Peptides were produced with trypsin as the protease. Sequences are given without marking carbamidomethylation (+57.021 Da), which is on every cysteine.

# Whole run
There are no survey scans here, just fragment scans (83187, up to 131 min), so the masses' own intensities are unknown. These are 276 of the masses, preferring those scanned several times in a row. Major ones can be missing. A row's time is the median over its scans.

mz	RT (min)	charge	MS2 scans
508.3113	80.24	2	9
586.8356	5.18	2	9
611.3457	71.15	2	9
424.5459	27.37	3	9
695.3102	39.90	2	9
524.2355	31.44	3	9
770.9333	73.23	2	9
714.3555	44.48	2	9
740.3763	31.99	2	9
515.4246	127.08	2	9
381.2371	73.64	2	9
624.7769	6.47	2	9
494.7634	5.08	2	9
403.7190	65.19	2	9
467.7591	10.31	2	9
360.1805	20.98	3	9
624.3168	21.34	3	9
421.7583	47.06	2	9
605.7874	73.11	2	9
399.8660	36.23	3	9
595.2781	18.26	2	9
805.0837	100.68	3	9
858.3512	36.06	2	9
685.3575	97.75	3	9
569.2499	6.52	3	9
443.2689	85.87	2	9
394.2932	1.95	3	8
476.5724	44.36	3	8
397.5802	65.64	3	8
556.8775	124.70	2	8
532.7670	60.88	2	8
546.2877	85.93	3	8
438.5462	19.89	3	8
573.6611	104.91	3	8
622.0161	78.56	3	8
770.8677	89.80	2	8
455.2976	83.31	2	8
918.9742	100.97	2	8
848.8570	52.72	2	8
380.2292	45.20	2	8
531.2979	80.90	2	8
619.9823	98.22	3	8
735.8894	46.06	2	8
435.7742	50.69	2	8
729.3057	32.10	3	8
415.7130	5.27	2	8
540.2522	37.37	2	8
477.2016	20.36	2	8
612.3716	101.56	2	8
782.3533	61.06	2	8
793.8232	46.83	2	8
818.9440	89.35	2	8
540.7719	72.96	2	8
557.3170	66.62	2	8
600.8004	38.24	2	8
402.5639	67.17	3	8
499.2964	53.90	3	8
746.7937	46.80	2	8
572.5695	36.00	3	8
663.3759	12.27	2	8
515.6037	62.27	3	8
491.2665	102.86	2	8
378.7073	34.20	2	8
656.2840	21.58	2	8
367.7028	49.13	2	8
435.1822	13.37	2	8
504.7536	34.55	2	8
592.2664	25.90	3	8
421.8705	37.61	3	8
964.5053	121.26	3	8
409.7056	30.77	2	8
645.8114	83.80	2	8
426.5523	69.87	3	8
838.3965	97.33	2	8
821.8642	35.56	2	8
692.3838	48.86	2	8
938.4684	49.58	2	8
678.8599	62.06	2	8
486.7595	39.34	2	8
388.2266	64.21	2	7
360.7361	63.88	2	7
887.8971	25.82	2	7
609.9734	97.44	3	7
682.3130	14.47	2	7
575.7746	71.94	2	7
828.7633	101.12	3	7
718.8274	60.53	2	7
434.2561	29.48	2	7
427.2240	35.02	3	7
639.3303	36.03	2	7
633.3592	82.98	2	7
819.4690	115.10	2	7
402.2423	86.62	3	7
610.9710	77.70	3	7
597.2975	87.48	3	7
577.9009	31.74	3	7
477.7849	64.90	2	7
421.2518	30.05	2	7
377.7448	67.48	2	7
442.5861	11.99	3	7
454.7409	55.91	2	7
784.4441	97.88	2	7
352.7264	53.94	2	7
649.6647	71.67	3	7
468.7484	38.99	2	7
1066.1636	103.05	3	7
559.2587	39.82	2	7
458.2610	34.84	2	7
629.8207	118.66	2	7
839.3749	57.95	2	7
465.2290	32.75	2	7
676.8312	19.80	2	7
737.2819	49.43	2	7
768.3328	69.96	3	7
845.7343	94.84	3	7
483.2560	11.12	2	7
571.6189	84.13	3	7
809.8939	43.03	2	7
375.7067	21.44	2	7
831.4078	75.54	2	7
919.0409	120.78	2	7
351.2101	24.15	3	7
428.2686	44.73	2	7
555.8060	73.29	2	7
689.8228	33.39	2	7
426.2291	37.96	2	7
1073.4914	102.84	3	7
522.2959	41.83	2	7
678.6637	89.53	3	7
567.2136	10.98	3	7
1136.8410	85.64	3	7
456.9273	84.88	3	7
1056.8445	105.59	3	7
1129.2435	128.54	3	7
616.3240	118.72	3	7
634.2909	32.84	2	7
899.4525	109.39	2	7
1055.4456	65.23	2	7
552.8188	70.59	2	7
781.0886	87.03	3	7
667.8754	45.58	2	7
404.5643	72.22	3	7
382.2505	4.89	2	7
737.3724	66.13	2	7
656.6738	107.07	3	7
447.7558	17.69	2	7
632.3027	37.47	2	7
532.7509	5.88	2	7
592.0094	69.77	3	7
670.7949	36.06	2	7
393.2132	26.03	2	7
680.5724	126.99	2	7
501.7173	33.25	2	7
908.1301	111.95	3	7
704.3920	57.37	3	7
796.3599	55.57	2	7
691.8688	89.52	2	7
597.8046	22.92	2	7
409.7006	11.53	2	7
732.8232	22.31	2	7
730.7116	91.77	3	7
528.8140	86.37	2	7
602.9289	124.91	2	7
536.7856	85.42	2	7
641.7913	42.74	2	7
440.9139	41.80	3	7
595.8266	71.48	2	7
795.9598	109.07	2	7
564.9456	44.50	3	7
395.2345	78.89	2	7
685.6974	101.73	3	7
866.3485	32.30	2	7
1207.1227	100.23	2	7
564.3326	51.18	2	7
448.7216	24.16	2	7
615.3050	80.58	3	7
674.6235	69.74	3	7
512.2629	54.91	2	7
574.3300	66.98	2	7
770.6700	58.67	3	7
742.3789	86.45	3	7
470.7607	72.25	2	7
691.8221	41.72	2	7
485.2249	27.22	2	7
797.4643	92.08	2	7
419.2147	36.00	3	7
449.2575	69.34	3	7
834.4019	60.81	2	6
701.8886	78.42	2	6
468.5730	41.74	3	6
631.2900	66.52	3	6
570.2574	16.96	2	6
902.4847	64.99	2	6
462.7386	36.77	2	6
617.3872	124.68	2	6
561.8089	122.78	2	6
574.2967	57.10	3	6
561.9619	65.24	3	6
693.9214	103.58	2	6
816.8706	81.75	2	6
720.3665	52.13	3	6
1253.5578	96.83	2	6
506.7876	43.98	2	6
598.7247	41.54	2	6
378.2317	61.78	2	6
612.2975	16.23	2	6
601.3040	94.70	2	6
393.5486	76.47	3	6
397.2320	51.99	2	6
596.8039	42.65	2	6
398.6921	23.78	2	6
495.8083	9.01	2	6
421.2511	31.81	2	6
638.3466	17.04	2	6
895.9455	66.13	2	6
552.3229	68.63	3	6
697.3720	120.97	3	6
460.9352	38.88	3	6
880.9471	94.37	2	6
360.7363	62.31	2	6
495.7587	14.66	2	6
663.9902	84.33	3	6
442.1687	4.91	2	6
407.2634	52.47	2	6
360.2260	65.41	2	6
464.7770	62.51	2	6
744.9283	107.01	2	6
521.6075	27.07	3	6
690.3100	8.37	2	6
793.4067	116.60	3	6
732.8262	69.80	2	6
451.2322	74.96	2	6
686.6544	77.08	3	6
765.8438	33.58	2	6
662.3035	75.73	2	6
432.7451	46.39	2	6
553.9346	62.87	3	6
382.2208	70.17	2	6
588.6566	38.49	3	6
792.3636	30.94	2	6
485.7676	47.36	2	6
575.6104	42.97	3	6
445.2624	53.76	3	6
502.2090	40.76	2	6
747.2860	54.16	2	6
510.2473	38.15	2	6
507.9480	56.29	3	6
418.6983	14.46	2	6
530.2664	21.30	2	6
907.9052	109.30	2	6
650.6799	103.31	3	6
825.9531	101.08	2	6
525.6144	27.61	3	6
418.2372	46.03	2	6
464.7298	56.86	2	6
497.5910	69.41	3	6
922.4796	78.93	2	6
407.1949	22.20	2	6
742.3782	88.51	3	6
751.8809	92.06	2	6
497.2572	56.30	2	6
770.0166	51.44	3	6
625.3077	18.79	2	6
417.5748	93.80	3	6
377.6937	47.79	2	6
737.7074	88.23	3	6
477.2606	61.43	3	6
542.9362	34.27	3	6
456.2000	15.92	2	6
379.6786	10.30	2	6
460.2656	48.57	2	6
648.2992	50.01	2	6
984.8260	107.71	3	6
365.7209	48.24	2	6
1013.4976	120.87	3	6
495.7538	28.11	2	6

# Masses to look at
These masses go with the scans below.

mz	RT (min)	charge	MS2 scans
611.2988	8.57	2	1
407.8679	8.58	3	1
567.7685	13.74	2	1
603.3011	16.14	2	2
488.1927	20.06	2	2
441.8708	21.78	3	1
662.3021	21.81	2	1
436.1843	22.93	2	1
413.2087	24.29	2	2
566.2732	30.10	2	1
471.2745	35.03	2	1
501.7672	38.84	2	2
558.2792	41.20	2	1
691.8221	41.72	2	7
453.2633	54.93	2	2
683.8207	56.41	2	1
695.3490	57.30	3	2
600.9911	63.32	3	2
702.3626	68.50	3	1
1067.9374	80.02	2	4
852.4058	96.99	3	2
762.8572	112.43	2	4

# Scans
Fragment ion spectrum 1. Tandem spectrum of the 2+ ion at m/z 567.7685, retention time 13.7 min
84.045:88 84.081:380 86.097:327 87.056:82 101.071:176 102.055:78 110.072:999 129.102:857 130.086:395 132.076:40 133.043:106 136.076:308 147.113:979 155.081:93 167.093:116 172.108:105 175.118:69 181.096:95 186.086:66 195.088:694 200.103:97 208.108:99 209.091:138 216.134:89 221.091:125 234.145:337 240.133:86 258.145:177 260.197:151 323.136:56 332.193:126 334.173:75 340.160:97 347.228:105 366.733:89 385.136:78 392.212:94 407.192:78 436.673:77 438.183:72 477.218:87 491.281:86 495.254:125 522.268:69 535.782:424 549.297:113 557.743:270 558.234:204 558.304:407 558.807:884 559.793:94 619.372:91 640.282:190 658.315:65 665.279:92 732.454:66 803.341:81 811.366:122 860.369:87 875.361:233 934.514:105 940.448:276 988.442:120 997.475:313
Marked peaks: 147.113 [y1], 332.193 [y3], 495.254 [y4], 658.315 [y5], 940.448 [y8], 997.475 [y9], 195.088 [b2], 477.218 [b5], 640.282 [b6], 803.341 [b7], 860.369 [b8], 988.442 [b9], 129.102 [y1-18], 130.086 [y1-17], 258.145 [y2-17], 167.093 [a2], 340.160 [int. GPNA], 84.045 [imm(Q-17)], 84.081 [imm(K-17)], 87.056 [imm(N)], 101.071 [imm(Q)], 110.072 [imm(H)], 136.076 [imm(Y)]
Best candidate: HGPNAYYGQK, 0.99

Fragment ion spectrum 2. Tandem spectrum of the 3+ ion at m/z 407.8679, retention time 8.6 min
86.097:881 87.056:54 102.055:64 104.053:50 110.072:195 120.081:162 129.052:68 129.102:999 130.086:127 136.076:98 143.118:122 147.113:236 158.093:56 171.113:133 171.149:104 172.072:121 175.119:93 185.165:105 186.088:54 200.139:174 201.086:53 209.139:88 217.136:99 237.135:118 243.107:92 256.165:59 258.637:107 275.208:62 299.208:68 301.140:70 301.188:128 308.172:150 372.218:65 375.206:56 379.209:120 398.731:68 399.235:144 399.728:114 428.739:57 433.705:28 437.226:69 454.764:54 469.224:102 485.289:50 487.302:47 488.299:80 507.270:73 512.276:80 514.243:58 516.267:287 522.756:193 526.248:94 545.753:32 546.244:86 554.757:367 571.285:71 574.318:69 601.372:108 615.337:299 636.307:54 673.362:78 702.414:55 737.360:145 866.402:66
Marked peaks: 147.113 [y1], 507.270 [y4], 636.307 [y5], 737.360 [y6], 866.402 [y7], 433.705 [y7(2+)], 469.224 [y8(2+)], 526.248 [y9(2+)], 554.757 [y10(2+)], 171.113 [b2], 129.102 [y1-18], 130.086 [y1-17], 673.362 [y6-64], 437.226 [y8-64(2+)], 522.756 [y10-64(2+)], 545.753 [y10-18(2+)], 546.244 [y10-17(2+)], 143.118 [a2], 243.107 [int. GNA], 86.097 [imm(L/I)], 87.056 [imm(N)], 102.055 [imm(E)], 104.053 [imm(M)]
Best candidate: LGNAETEGM(+15.99)RK, 0.99

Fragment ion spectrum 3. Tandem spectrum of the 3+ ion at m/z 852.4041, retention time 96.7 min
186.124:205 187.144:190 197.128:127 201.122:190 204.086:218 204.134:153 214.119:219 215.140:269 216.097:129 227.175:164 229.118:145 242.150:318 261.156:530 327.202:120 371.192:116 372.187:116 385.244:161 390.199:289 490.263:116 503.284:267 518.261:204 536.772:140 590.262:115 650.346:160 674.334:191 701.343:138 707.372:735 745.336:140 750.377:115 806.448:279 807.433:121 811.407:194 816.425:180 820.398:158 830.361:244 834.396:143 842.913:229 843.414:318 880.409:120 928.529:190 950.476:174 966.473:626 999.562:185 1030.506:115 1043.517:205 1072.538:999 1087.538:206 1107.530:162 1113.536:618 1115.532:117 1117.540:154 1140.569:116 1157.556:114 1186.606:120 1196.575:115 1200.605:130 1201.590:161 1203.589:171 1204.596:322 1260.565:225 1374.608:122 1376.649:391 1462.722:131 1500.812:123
Marked peaks: 204.134 [y2], 261.156 [y3], 390.199 [y4], 503.284 [y5], 650.346 [y6], 707.372 [y7], 806.448 [y8], 966.473 [y9], 1113.536 [y10], 1196.575 [y22(2+)], 1107.530 [b10], 186.124 [y2-18], 372.187 [y4-18], 1087.538 [y20-18(2+)]
Best candidate: CEASYPGKITSNMFCVGFLEGGK via the M+3 peak, 0.90

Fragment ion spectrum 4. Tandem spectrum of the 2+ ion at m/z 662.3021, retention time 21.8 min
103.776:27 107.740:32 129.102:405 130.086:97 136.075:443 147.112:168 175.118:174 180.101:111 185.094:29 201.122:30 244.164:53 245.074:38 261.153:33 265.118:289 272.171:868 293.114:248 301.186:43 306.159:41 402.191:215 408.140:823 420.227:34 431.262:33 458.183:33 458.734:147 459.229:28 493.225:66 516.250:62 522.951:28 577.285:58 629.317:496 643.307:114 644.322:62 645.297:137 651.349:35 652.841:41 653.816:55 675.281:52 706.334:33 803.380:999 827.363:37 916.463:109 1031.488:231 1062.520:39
Marked peaks: 147.112 [y1], 577.285 [y4], 706.334 [y5], 803.380 [y6], 402.191 [y6(2+)], 916.463 [y7], 458.734 [y7(2+)], 1031.488 [y8], 516.250 [y8(2+)], 293.114 [b2], 408.140 [b3], 129.102 [y1-18], 130.086 [y1-17], 265.118 [a2], 245.074 [int. ED], 136.075 [imm(Y)]
Best candidate: YEDLPENCRK, 0.99

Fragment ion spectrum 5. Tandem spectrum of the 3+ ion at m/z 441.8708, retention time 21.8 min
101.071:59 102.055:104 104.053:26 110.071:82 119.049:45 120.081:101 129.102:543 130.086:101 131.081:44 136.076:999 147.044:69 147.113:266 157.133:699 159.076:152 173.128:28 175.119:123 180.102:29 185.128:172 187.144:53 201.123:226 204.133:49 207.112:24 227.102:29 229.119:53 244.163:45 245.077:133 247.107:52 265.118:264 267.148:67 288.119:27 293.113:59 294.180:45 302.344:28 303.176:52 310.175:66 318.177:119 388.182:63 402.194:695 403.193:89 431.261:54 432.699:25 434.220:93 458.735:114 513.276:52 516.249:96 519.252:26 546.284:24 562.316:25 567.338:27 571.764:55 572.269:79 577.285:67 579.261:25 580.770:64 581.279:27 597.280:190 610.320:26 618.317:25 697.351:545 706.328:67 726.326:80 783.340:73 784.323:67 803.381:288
Same neutral mass as scan 4, in a different charge state and at about the same time. The peaks in common include scan 4's b2, y1, y4, y5, y6, y6(2+), y7(2+) and y8(2+).
Marked peaks: 147.113 [y1], 577.285 [y4], 706.328 [y5], 803.381 [y6], 402.194 [y6(2+)], 458.735 [y7(2+)], 516.249 [y8(2+)], 580.770 [y9(2+)], 293.113 [b2], 129.102 [y1-18], 130.086 [y1-17], 571.764 [y9-18(2+)], 265.118 [a2], 102.055 [imm(E)], 136.076 [imm(Y)]
Best candidate: YEDLPENCRK, 0.99

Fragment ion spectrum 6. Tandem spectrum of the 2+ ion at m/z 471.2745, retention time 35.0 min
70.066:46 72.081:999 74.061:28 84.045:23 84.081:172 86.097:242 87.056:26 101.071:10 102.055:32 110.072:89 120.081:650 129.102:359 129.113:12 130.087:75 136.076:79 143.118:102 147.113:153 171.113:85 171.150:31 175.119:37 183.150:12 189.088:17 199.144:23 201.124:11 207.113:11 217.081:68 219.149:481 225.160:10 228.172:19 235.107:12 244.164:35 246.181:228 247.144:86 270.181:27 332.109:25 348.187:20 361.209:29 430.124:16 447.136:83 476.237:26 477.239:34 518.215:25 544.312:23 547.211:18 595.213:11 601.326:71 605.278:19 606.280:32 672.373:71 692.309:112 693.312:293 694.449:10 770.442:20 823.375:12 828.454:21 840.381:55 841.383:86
Marked peaks: 147.113 [y1], 348.187 [y4], 544.312 [y6], 601.326 [y7], 672.373 [y8], 828.454 [y10], 171.113 [b2], 270.181 [b3], 129.102 [y1-18], 130.087 [y1-17], 143.118 [a2], 70.066 [imm(P)], 72.081 [imm(V)], 84.081 [imm(K-17)], 86.097 [imm(L/I)]
Best candidate: IGVAGPVGSGK, 0.90
Another precursor seems to contribute: VFSEDDVK, 2+, precursor 469.73. Ions: 246.181 [y2], 247.144 [b2], 361.209 [y3], 476.237 [y4], 605.278 [y5], 692.309 [y6]

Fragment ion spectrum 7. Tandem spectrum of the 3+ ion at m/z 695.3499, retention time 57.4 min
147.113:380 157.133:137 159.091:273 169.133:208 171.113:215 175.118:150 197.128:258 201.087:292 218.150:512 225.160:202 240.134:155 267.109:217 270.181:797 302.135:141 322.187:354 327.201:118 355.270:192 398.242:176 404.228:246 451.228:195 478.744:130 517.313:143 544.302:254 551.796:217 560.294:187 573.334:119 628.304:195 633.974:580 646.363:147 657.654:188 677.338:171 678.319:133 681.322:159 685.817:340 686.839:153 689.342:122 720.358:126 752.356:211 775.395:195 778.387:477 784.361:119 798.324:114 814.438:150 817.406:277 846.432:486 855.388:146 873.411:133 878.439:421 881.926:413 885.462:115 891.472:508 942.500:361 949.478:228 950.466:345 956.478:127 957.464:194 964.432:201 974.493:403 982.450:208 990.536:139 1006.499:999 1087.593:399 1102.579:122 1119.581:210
Marked peaks: 147.113 [y1], 218.150 [y2], 404.228 [y3], 517.313 [y4], 646.363 [y5], 775.395 [y6], 846.432 [y7], 974.493 [y8], 1102.579 [y9], 551.796 [y9(2+)], 817.406 [y14(2+)], 881.926 [y15(2+)], 950.466 [y16(2+)], 633.974 [y16(3+)], 657.654 [y17(3+)], 322.187 [b3], 451.228 [b4], 681.322 [b6], 752.356 [b7], 982.450 [b9], 784.361 [b14(2+)], 956.478 [y8-18], 957.464 [y8-17], 478.744 [y8-18(2+)], 873.411 [y15-17(2+)], 964.432 [b9-18], 157.133 [a2], 689.342 [p-18(3+)], 302.135 [int. TEA], 159.091 [imm(W)]
Best candidate: LAHETEATEKQAEELWAK, 0.99
Another precursor seems to contribute: VGIIGAGTM(+15.99)GQGIAK, 2+, precursor 694.88. Ions: 270.181 [b3], 573.334 [y6], 878.439 [y9], 949.478 [y10], 1006.499 [y11], 1119.581 [y12]

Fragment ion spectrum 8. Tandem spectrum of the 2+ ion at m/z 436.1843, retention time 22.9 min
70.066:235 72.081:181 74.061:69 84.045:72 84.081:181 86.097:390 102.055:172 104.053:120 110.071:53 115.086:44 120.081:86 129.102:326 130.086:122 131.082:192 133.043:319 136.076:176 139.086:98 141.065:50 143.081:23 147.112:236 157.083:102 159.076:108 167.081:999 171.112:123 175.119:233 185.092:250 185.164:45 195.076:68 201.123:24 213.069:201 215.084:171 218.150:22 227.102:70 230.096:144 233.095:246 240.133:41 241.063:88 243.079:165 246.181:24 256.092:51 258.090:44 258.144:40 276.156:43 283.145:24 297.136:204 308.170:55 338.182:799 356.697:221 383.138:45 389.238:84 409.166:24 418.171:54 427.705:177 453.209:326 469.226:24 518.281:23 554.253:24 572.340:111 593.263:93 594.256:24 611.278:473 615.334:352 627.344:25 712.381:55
Marked peaks: 175.119 [y1], 338.182 [y2], 453.209 [y3], 554.253 [y4], 611.278 [y5], 593.263 [y5-18], 594.256 [y5-17], 297.136 [y5-18(2+)], 243.079 [b2-18], 102.055 [a1], 233.095 [a2], 74.061 [imm(T)], 84.045 [imm(E-18)], 104.053 [imm(M)], 136.076 [imm(Y)]
Best candidate: EMGTDYR, 0.90
Another precursor seems to contribute: CPPELEK, 2+, precursor 436.71. Ions: 147.112 [y1], 258.090 [b2], 276.156 [y2], 389.238 [y3], 518.281 [y4], 615.334 [y5], 712.381 [y6]

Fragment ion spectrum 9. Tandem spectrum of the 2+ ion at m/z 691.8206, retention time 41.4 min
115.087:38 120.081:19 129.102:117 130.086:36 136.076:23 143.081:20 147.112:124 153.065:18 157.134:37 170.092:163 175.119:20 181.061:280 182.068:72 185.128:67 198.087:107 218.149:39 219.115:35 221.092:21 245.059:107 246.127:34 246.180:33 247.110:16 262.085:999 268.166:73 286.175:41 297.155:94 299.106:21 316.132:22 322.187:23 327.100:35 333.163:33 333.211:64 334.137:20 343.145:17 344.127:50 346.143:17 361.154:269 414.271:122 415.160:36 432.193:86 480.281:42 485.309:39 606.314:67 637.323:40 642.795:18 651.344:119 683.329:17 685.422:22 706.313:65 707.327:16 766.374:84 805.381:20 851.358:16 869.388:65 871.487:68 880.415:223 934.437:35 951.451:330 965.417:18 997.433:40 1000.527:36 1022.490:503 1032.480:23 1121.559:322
Marked peaks: 147.112 [y1], 246.180 [y2], 333.211 [y3], 480.281 [y4], 651.344 [y6], 766.374 [y7], 880.415 [y8], 951.451 [y9], 1022.490 [y10], 1121.559 [y11], 262.085 [b2], 361.154 [b3], 432.193 [b4], 129.102 [y1-18], 130.086 [y1-17], 198.087 [b2-64], 245.059 [b2-17], 297.155 [b3-64], 343.145 [b3-18], 344.127 [b3-17], 415.160 [b4-17], 333.163 [a3], 115.087 [int. AA-28], 143.081 [int. AA], 219.115 [int. M(+15.99)V-28], 247.110 [int. M(+15.99)V], 120.081 [imm(F)]
Best candidate: NM(+15.99)VAANDGNFSVK, 0.99

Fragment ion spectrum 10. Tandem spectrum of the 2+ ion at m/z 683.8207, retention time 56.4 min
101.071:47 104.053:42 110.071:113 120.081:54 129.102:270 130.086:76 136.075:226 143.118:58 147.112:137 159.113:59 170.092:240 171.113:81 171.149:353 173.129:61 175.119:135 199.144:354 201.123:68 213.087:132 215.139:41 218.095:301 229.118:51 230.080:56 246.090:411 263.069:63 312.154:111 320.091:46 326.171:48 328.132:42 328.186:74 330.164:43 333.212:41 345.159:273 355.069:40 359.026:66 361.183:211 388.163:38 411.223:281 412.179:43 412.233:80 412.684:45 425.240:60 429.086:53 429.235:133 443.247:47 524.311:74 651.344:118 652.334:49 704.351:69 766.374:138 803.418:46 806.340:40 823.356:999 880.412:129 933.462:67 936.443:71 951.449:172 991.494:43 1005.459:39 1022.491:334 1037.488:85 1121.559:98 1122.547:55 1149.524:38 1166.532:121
Compared with scan 9, this peptide measures about 16.00 Da lighter. Shared peaks include that scan's y1, y3, y6, y7, y8, y9, y10 and y11. Shifted by that mass: that scan's b2 to 246.090, b3 to 345.159.
Marked peaks: 147.112 [y1], 333.212 [y3], 651.344 [y6], 766.374 [y7], 880.412 [y8], 951.449 [y9], 1022.491 [y10], 1121.559 [y11], 246.090 [b2], 345.159 [b3], 129.102 [y1-18], 130.086 [y1-17], 1005.459 [y10-17], 328.132 [b3-17], 218.095 [a2], 104.053 [imm(M)], 120.081 [imm(F)]
Best candidate: NMVAANDGNFSVK, 0.90

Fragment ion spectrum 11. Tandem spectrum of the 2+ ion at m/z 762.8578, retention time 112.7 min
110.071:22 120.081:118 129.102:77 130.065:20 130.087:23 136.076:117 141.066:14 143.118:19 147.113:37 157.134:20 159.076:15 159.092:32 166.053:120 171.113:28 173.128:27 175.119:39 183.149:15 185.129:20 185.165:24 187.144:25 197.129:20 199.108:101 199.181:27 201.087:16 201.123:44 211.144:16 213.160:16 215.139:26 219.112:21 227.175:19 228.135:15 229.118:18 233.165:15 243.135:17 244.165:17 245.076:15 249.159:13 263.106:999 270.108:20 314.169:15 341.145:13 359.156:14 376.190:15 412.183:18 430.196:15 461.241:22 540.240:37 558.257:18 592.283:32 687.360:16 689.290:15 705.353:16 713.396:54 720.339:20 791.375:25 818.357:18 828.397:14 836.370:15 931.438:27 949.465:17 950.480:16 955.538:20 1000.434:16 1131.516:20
Marked peaks: none made
Best candidate: none found

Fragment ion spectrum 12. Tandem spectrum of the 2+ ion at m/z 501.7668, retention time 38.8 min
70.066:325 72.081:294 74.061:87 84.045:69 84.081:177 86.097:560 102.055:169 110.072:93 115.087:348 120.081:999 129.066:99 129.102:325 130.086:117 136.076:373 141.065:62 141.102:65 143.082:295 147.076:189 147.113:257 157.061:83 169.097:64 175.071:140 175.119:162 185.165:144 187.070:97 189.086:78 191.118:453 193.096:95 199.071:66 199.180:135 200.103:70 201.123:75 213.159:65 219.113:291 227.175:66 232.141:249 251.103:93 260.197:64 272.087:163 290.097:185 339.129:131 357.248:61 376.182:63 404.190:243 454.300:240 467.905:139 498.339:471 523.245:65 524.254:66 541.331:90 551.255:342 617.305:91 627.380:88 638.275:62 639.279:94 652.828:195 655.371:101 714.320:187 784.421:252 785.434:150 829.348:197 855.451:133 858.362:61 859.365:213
Marked peaks: 175.119 [y1], 498.339 [y4], 627.380 [y5], 714.320 [b7], 855.451 [y8-17], 199.071 [b2-18], 102.055 [a1], 189.086 [a2], 70.066 [imm(P)], 74.061 [imm(T)], 84.045 [imm(E-18)], 86.097 [imm(L/I)]
Best candidate: ESGTEPLIR via the M+1 peak, 0.35 / ESGTEPLLR via the M+1 peak, 0.35
These differ only by I and L, which have the same mass.

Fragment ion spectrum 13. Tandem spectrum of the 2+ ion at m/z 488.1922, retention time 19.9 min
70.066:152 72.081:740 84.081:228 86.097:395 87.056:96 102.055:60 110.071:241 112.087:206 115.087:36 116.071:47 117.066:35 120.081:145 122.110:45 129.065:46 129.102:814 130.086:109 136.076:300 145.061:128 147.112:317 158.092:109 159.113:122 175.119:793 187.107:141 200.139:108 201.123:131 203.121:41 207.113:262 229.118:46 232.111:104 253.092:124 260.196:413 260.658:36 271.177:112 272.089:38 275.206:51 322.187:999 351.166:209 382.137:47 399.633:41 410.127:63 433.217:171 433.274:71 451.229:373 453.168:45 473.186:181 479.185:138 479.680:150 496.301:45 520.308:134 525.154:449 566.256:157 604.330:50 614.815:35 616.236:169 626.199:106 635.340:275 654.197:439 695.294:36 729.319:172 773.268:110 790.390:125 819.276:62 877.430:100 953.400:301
Marked peaks: 175.119 [y1], 322.187 [y2], 451.229 [y3], 566.256 [y4], 145.061 [b2], 410.127 [b4], 525.154 [b5], 654.197 [b6], 158.092 [y1-17], 433.217 [y3-18], 117.066 [a2], 626.199 [a6], 479.185 [p-18(2+)], 479.680 [p-17(2+)], 87.056 [imm(N)], 102.055 [imm(E)], 112.087 [imm(R-17)], 120.081 [imm(F)]
Best candidate: SGNEDEFR with a sodium ion in place of a proton (+21.982 Da); the site is not settled, 0.90

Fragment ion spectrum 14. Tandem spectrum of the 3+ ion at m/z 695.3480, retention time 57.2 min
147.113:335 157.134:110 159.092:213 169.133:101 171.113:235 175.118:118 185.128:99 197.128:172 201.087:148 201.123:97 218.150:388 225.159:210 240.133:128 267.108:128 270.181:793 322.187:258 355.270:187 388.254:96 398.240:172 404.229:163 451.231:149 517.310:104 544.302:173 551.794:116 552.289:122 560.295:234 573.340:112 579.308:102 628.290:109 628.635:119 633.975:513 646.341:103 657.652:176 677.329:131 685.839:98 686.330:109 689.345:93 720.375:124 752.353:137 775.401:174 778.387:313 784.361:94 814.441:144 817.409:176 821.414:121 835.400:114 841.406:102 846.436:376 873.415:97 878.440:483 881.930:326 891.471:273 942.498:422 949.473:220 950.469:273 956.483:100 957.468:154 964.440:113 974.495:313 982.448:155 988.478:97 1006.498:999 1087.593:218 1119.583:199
The same precursor as scan 7 and at about the same time. Recurring here: scan 7's y7, y8, y9(2+), y14(2+), y15(2+), y16(2+), y16(3+) and y17(3+).
Marked peaks: 147.113 [y1], 218.150 [y2], 404.229 [y3], 517.310 [y4], 775.401 [y6], 846.436 [y7], 974.495 [y8], 551.794 [y9(2+)], 817.409 [y14(2+)], 881.930 [y15(2+)], 950.469 [y16(2+)], 633.975 [y16(3+)], 657.652 [y17(3+)], 185.128 [b2], 322.187 [b3], 451.231 [b4], 752.353 [b7], 982.448 [b9], 784.361 [b14(2+)], 201.123 [y2-17], 956.483 [y8-18], 957.468 [y8-17], 873.415 [y15-17(2+)], 835.400 [b8-18], 964.440 [b9-18], 157.134 [a2], 689.345 [p-18(3+)], 159.092 [imm(W)]
Best candidate: LAHETEATEKQAEELWAK, 0.99
Another precursor seems to contribute: VGIIGAGTM(+15.99)GQGIAK, 2+, precursor 694.88. Ions: 270.181 [b3], 388.254 [y4], 720.375 [y7], 821.414 [y8], 878.440 [y9], 949.473 [y10], 1006.498 [y11], 1119.583 [y12]

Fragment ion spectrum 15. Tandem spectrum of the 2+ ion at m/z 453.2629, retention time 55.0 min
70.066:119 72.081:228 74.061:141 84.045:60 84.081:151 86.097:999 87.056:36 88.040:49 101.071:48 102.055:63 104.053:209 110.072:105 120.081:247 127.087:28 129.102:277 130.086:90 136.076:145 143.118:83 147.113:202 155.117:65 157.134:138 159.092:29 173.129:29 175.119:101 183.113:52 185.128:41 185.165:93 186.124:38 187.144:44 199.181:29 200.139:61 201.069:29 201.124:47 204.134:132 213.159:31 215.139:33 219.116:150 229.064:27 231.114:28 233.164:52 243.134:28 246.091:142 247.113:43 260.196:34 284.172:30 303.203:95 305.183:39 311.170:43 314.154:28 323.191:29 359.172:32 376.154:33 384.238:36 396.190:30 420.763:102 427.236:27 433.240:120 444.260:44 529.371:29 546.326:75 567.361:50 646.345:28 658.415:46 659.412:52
Marked peaks: 147.113 [y1], 204.134 [y2], 303.203 [y3], 529.371 [y5], 658.415 [y6], 247.113 [b2], 376.154 [b3], 129.102 [y1-18], 130.086 [y1-17], 186.124 [y2-18], 183.113 [b2-64], 219.116 [a2], 420.763 [p-64(2+)], 72.081 [imm(V)], 84.045 [imm(E-18)], 84.081 [imm(K-17)], 86.097 [imm(L/I)], 102.055 [imm(E)], 104.053 [imm(M)], 659.412 [y6 isotope]
Best candidate: M(+15.99)VELIVGK via the M+1 peak, 0.65

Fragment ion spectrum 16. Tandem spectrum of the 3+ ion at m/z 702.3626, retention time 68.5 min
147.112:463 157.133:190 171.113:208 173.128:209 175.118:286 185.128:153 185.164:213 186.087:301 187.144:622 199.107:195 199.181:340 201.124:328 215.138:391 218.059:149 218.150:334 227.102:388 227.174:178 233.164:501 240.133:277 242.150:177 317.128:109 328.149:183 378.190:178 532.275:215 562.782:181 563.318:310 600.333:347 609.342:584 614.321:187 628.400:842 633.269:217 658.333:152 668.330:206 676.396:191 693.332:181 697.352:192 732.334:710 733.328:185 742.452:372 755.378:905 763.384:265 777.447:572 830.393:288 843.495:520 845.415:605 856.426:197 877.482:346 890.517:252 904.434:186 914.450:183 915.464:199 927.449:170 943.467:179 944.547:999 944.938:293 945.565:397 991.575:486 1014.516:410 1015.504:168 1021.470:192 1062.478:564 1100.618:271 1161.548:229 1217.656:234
Marked peaks: 147.112 [y1], 218.150 [y2], 628.400 [y6], 742.452 [y7], 843.495 [y8], 944.547 [y9], 1100.618 [y11], 633.269 [b6], 732.334 [b7], 845.415 [b8], 1062.478 [b10], 1161.548 [b11], 201.124 [y2-17], 317.128 [int. CGV]
Best candidate: KANDM(+15.99)GVICGVTTNPSLIAK, 0.99

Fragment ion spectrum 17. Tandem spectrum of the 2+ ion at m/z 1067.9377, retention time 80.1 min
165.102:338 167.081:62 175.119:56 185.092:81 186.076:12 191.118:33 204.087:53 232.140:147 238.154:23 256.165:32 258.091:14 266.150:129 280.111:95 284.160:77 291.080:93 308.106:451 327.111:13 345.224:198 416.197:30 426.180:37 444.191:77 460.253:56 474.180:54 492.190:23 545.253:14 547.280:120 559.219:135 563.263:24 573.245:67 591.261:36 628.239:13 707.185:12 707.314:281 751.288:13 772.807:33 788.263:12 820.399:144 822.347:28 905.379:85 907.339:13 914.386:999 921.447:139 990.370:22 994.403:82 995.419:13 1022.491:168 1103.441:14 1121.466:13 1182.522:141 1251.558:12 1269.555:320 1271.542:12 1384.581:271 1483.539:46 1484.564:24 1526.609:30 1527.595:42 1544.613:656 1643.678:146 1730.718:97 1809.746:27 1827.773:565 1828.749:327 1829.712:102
Marked peaks: none made
Best candidate: no reliable match

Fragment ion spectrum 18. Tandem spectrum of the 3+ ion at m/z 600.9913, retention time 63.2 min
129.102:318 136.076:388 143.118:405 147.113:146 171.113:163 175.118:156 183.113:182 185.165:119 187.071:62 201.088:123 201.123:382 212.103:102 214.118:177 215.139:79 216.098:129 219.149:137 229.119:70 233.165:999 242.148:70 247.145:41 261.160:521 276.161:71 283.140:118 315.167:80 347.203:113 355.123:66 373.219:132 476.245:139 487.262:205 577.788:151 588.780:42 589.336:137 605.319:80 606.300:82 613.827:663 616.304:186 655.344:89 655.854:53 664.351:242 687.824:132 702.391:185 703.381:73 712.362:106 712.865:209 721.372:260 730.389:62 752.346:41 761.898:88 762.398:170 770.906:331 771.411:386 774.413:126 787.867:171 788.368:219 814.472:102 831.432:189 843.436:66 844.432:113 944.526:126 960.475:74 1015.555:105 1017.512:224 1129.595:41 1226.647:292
Marked peaks: 147.113 [y1], 702.391 [y6], 831.432 [y7], 1015.555 [y9], 1129.595 [y10], 1226.647 [y11], 613.827 [y11(2+)], 664.351 [y12(2+)], 721.372 [y13(2+)], 770.906 [y14(2+)], 261.160 [b2], 129.102 [y1-18], 605.319 [y11-17(2+)], 712.362 [y13-18(2+)], 712.865 [y13-17(2+)], 761.898 [y14-18(2+)], 762.398 [y14-17(2+)], 655.344 [b6-17], 233.165 [a2], 187.071 [int. EG], 212.103 [int. PN], 214.118 [int. VN], 216.098 [int. NT], 219.149 [int. FV-28], 247.145 [int. FV], 283.140 [int. PNA], 315.167 [int. VNT], 771.411 [y14(2+) isotope]
Best candidate: LFVNTPNALEGNRVEK, 0.99
Another precursor seems to contribute: EVAEYGHGWGQLEATR, 3+, precursor 601.62. Ions: 175.118 [y1], 229.119 [b2], 347.203 [y3], 476.245 [y4], 774.413 [y7], 1017.512 [y9]

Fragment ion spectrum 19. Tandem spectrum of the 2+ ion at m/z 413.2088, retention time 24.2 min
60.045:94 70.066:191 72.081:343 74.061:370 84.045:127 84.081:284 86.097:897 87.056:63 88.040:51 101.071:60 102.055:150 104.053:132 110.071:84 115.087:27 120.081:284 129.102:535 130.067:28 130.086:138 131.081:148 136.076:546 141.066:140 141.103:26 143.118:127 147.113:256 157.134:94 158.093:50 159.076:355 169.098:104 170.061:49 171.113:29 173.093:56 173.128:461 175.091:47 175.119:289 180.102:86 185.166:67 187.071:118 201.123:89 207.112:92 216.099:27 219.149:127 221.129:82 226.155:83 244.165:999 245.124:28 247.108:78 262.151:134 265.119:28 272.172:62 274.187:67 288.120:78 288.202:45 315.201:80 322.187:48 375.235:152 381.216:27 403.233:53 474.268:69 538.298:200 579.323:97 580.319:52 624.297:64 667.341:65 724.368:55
Marked peaks: 175.119 [y1], 262.151 [y2], 375.235 [y3], 538.298 [y4], 667.341 [y5], 724.368 [y6], 159.076 [b2], 288.120 [b3], 158.093 [y1-17], 245.124 [y2-17], 141.066 [b2-18], 74.061 [a1], 131.081 [a2], 60.045 [imm(S)], 84.045 [imm(E-18)], 86.097 [imm(L/I)], 102.055 [imm(E)], 136.076 [imm(Y)]
Best candidate: TGEYLSR, 0.99

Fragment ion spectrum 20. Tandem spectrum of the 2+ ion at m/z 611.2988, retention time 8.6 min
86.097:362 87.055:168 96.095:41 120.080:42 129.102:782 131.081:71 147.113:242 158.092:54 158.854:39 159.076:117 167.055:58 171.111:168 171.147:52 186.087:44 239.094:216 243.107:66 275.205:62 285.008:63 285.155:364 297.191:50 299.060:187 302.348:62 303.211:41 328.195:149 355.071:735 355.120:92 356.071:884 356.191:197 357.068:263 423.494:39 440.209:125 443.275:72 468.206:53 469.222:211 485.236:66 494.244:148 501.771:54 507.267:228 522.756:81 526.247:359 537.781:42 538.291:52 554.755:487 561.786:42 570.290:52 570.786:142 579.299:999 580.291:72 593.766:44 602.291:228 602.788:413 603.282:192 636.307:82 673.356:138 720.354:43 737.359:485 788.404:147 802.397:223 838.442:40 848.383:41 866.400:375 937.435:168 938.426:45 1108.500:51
Same neutral mass as scan 2, at another charge and at about the same time. Shared peaks include scan 2's y1, y4, y5, y6, y7, y8(2+), y9(2+) and y10(2+).
Marked peaks: 147.113 [y1], 303.211 [y2], 507.267 [y4], 636.307 [y5], 737.359 [y6], 866.400 [y7], 937.435 [y8], 469.222 [y8(2+)], 526.247 [y9(2+)], 1108.500 [y10], 554.755 [y10(2+)], 171.111 [b2], 285.155 [b3], 356.191 [b4], 485.236 [b5], 129.102 [y1-18], 673.356 [y6-64], 802.397 [y7-64], 848.383 [y7-18], 494.244 [y9-64(2+)], 522.756 [y10-64(2+)], 468.206 [b5-17], 328.195 [a4], 579.299 [p-64(2+)], 602.291 [p-18(2+)], 602.788 [p-17(2+)], 243.107 [int. GNA], 86.097 [imm(L/I)], 87.055 [imm(N)]
Best candidate: LGNAETEGM(+15.99)RK, 0.99

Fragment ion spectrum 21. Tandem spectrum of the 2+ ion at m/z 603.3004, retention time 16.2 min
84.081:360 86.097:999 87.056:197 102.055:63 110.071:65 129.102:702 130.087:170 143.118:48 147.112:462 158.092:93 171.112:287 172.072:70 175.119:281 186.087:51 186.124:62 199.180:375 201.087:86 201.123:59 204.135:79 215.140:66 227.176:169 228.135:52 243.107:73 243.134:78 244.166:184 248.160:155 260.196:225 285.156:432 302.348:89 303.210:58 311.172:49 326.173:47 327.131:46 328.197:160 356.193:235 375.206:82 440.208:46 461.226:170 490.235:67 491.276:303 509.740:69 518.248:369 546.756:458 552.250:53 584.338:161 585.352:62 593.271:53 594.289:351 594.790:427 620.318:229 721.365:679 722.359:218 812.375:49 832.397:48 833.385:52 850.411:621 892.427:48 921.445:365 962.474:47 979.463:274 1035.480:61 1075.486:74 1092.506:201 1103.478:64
Relative to scan 2, this peptide measures about 16.00 Da lighter. Recurring here: that scan's b2 and y1. Moved by the same mass, divided by the ion's charge: that scan's y4 to 491.276, y5 to 620.318, y6 to 721.365, y7 to 850.411, y8(2+) to 461.226.
Marked peaks: 147.112 [y1], 303.210 [y2], 491.276 [y4], 620.318 [y5], 721.365 [y6], 850.411 [y7], 921.445 [y8], 461.226 [y8(2+)], 1035.480 [y9], 518.248 [y9(2+)], 1092.506 [y10], 546.756 [y10(2+)], 171.112 [b2], 285.156 [b3], 356.193 [b4], 129.102 [y1-18], 130.087 [y1-17], 832.397 [y7-18], 833.385 [y7-17], 509.740 [y9-17(2+)], 1075.486 [y10-17], 143.118 [a2], 328.197 [a4], 594.289 [p-18(2+)], 594.790 [p-17(2+)], 158.092 [int. NA-28], 172.072 [int. GN], 186.087 [int. NA], 201.087 [int. AE], 243.107 [int. GNA], 84.081 [imm(K-17)], 86.097 [imm(L/I)], 87.056 [imm(N)], 102.055 [imm(E)]
Best candidate: LGNAETEGMRK, 0.99

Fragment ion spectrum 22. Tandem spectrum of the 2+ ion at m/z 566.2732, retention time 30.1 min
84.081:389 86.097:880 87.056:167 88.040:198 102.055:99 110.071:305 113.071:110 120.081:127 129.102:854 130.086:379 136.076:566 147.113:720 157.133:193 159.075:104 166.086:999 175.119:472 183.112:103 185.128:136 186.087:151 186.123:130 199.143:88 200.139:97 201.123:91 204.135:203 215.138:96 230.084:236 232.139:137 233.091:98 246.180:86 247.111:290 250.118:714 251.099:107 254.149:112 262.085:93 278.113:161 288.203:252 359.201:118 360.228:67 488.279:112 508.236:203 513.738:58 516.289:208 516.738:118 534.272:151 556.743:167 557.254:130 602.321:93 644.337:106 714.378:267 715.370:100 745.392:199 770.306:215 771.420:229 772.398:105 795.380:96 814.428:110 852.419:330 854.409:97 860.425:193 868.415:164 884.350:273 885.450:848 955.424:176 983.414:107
Marked peaks: 175.119 [y1], 288.203 [y2], 488.279 [y4], 714.378 [y6], 885.450 [y8], 516.738 [y9(2+)], 247.111 [b2], 868.415 [y8-17], 183.112 [b2-64], 86.097 [imm(L/I)], 87.056 [imm(N)], 102.055 [imm(E)]
Best candidate: VM(+15.99)NGPEAEIR, 0.90

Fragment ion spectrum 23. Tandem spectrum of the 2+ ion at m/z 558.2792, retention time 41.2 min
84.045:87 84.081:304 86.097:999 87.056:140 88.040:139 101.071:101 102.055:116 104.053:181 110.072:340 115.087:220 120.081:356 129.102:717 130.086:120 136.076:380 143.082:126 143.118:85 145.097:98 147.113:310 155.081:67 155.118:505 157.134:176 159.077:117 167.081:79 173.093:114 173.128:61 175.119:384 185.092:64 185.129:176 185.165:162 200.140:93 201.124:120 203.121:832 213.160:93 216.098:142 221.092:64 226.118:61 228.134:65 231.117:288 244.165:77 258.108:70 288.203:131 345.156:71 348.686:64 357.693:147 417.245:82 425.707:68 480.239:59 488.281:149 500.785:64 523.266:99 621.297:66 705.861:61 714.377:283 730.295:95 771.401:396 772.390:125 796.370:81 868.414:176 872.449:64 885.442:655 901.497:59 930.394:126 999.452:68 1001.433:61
Against scan 22, the neutral mass is about 15.99 Da lighter. Shared peaks include scan 22's y1, y2, y4, y6 and y8. Moved by the same mass: scan 22's b2 to 231.117.
Marked peaks: 175.119 [y1], 288.203 [y2], 417.245 [y3], 488.281 [y4], 714.377 [y6], 357.693 [y6(2+)], 771.401 [y7], 885.442 [y8], 231.117 [b2], 345.156 [b3], 348.686 [y6-18(2+)], 868.414 [y8-17], 999.452 [y9-17], 203.121 [a2], 155.081 [int. GP], 84.045 [imm(E-18)], 86.097 [imm(L/I)], 87.056 [imm(N)], 102.055 [imm(E)], 104.053 [imm(M)]
Best candidate: VMNGPEAEIR, 0.99

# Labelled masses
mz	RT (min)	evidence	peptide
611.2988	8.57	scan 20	LGNAETEGM(+15.99)RK
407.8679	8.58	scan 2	LGNAETEGM(+15.99)RK
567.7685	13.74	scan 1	HGPNAYYGQK
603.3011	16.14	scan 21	LGNAETEGMRK
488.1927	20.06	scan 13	SGNEDEFR with a sodium ion in place of a proton (+21.982 Da) (unlocalised)
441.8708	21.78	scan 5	YEDLPENCRK
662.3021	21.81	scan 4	YEDLPENCRK
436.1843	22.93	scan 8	EMGTDYR
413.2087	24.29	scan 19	TGEYLSR
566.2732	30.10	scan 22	VM(+15.99)NGPEAEIR
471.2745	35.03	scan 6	IGVAGPVGSGK
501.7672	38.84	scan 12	ESGTEPLIR via the M+1 peak (only a guess)
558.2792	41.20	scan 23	VMNGPEAEIR
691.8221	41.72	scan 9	NM(+15.99)VAANDGNFSVK
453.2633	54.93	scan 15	M(+15.99)VELIVGK via the M+1 peak (uncertain)
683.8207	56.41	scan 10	NMVAANDGNFSVK
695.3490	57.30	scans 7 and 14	LAHETEATEKQAEELWAK
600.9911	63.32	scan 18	LFVNTPNALEGNRVEK
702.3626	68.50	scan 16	KANDM(+15.99)GVICGVTTNPSLIAK
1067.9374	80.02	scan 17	unlabelled
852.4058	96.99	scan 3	CEASYPGKITSNMFCVGFLEGGK via the M+3 peak
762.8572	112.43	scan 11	unlabelled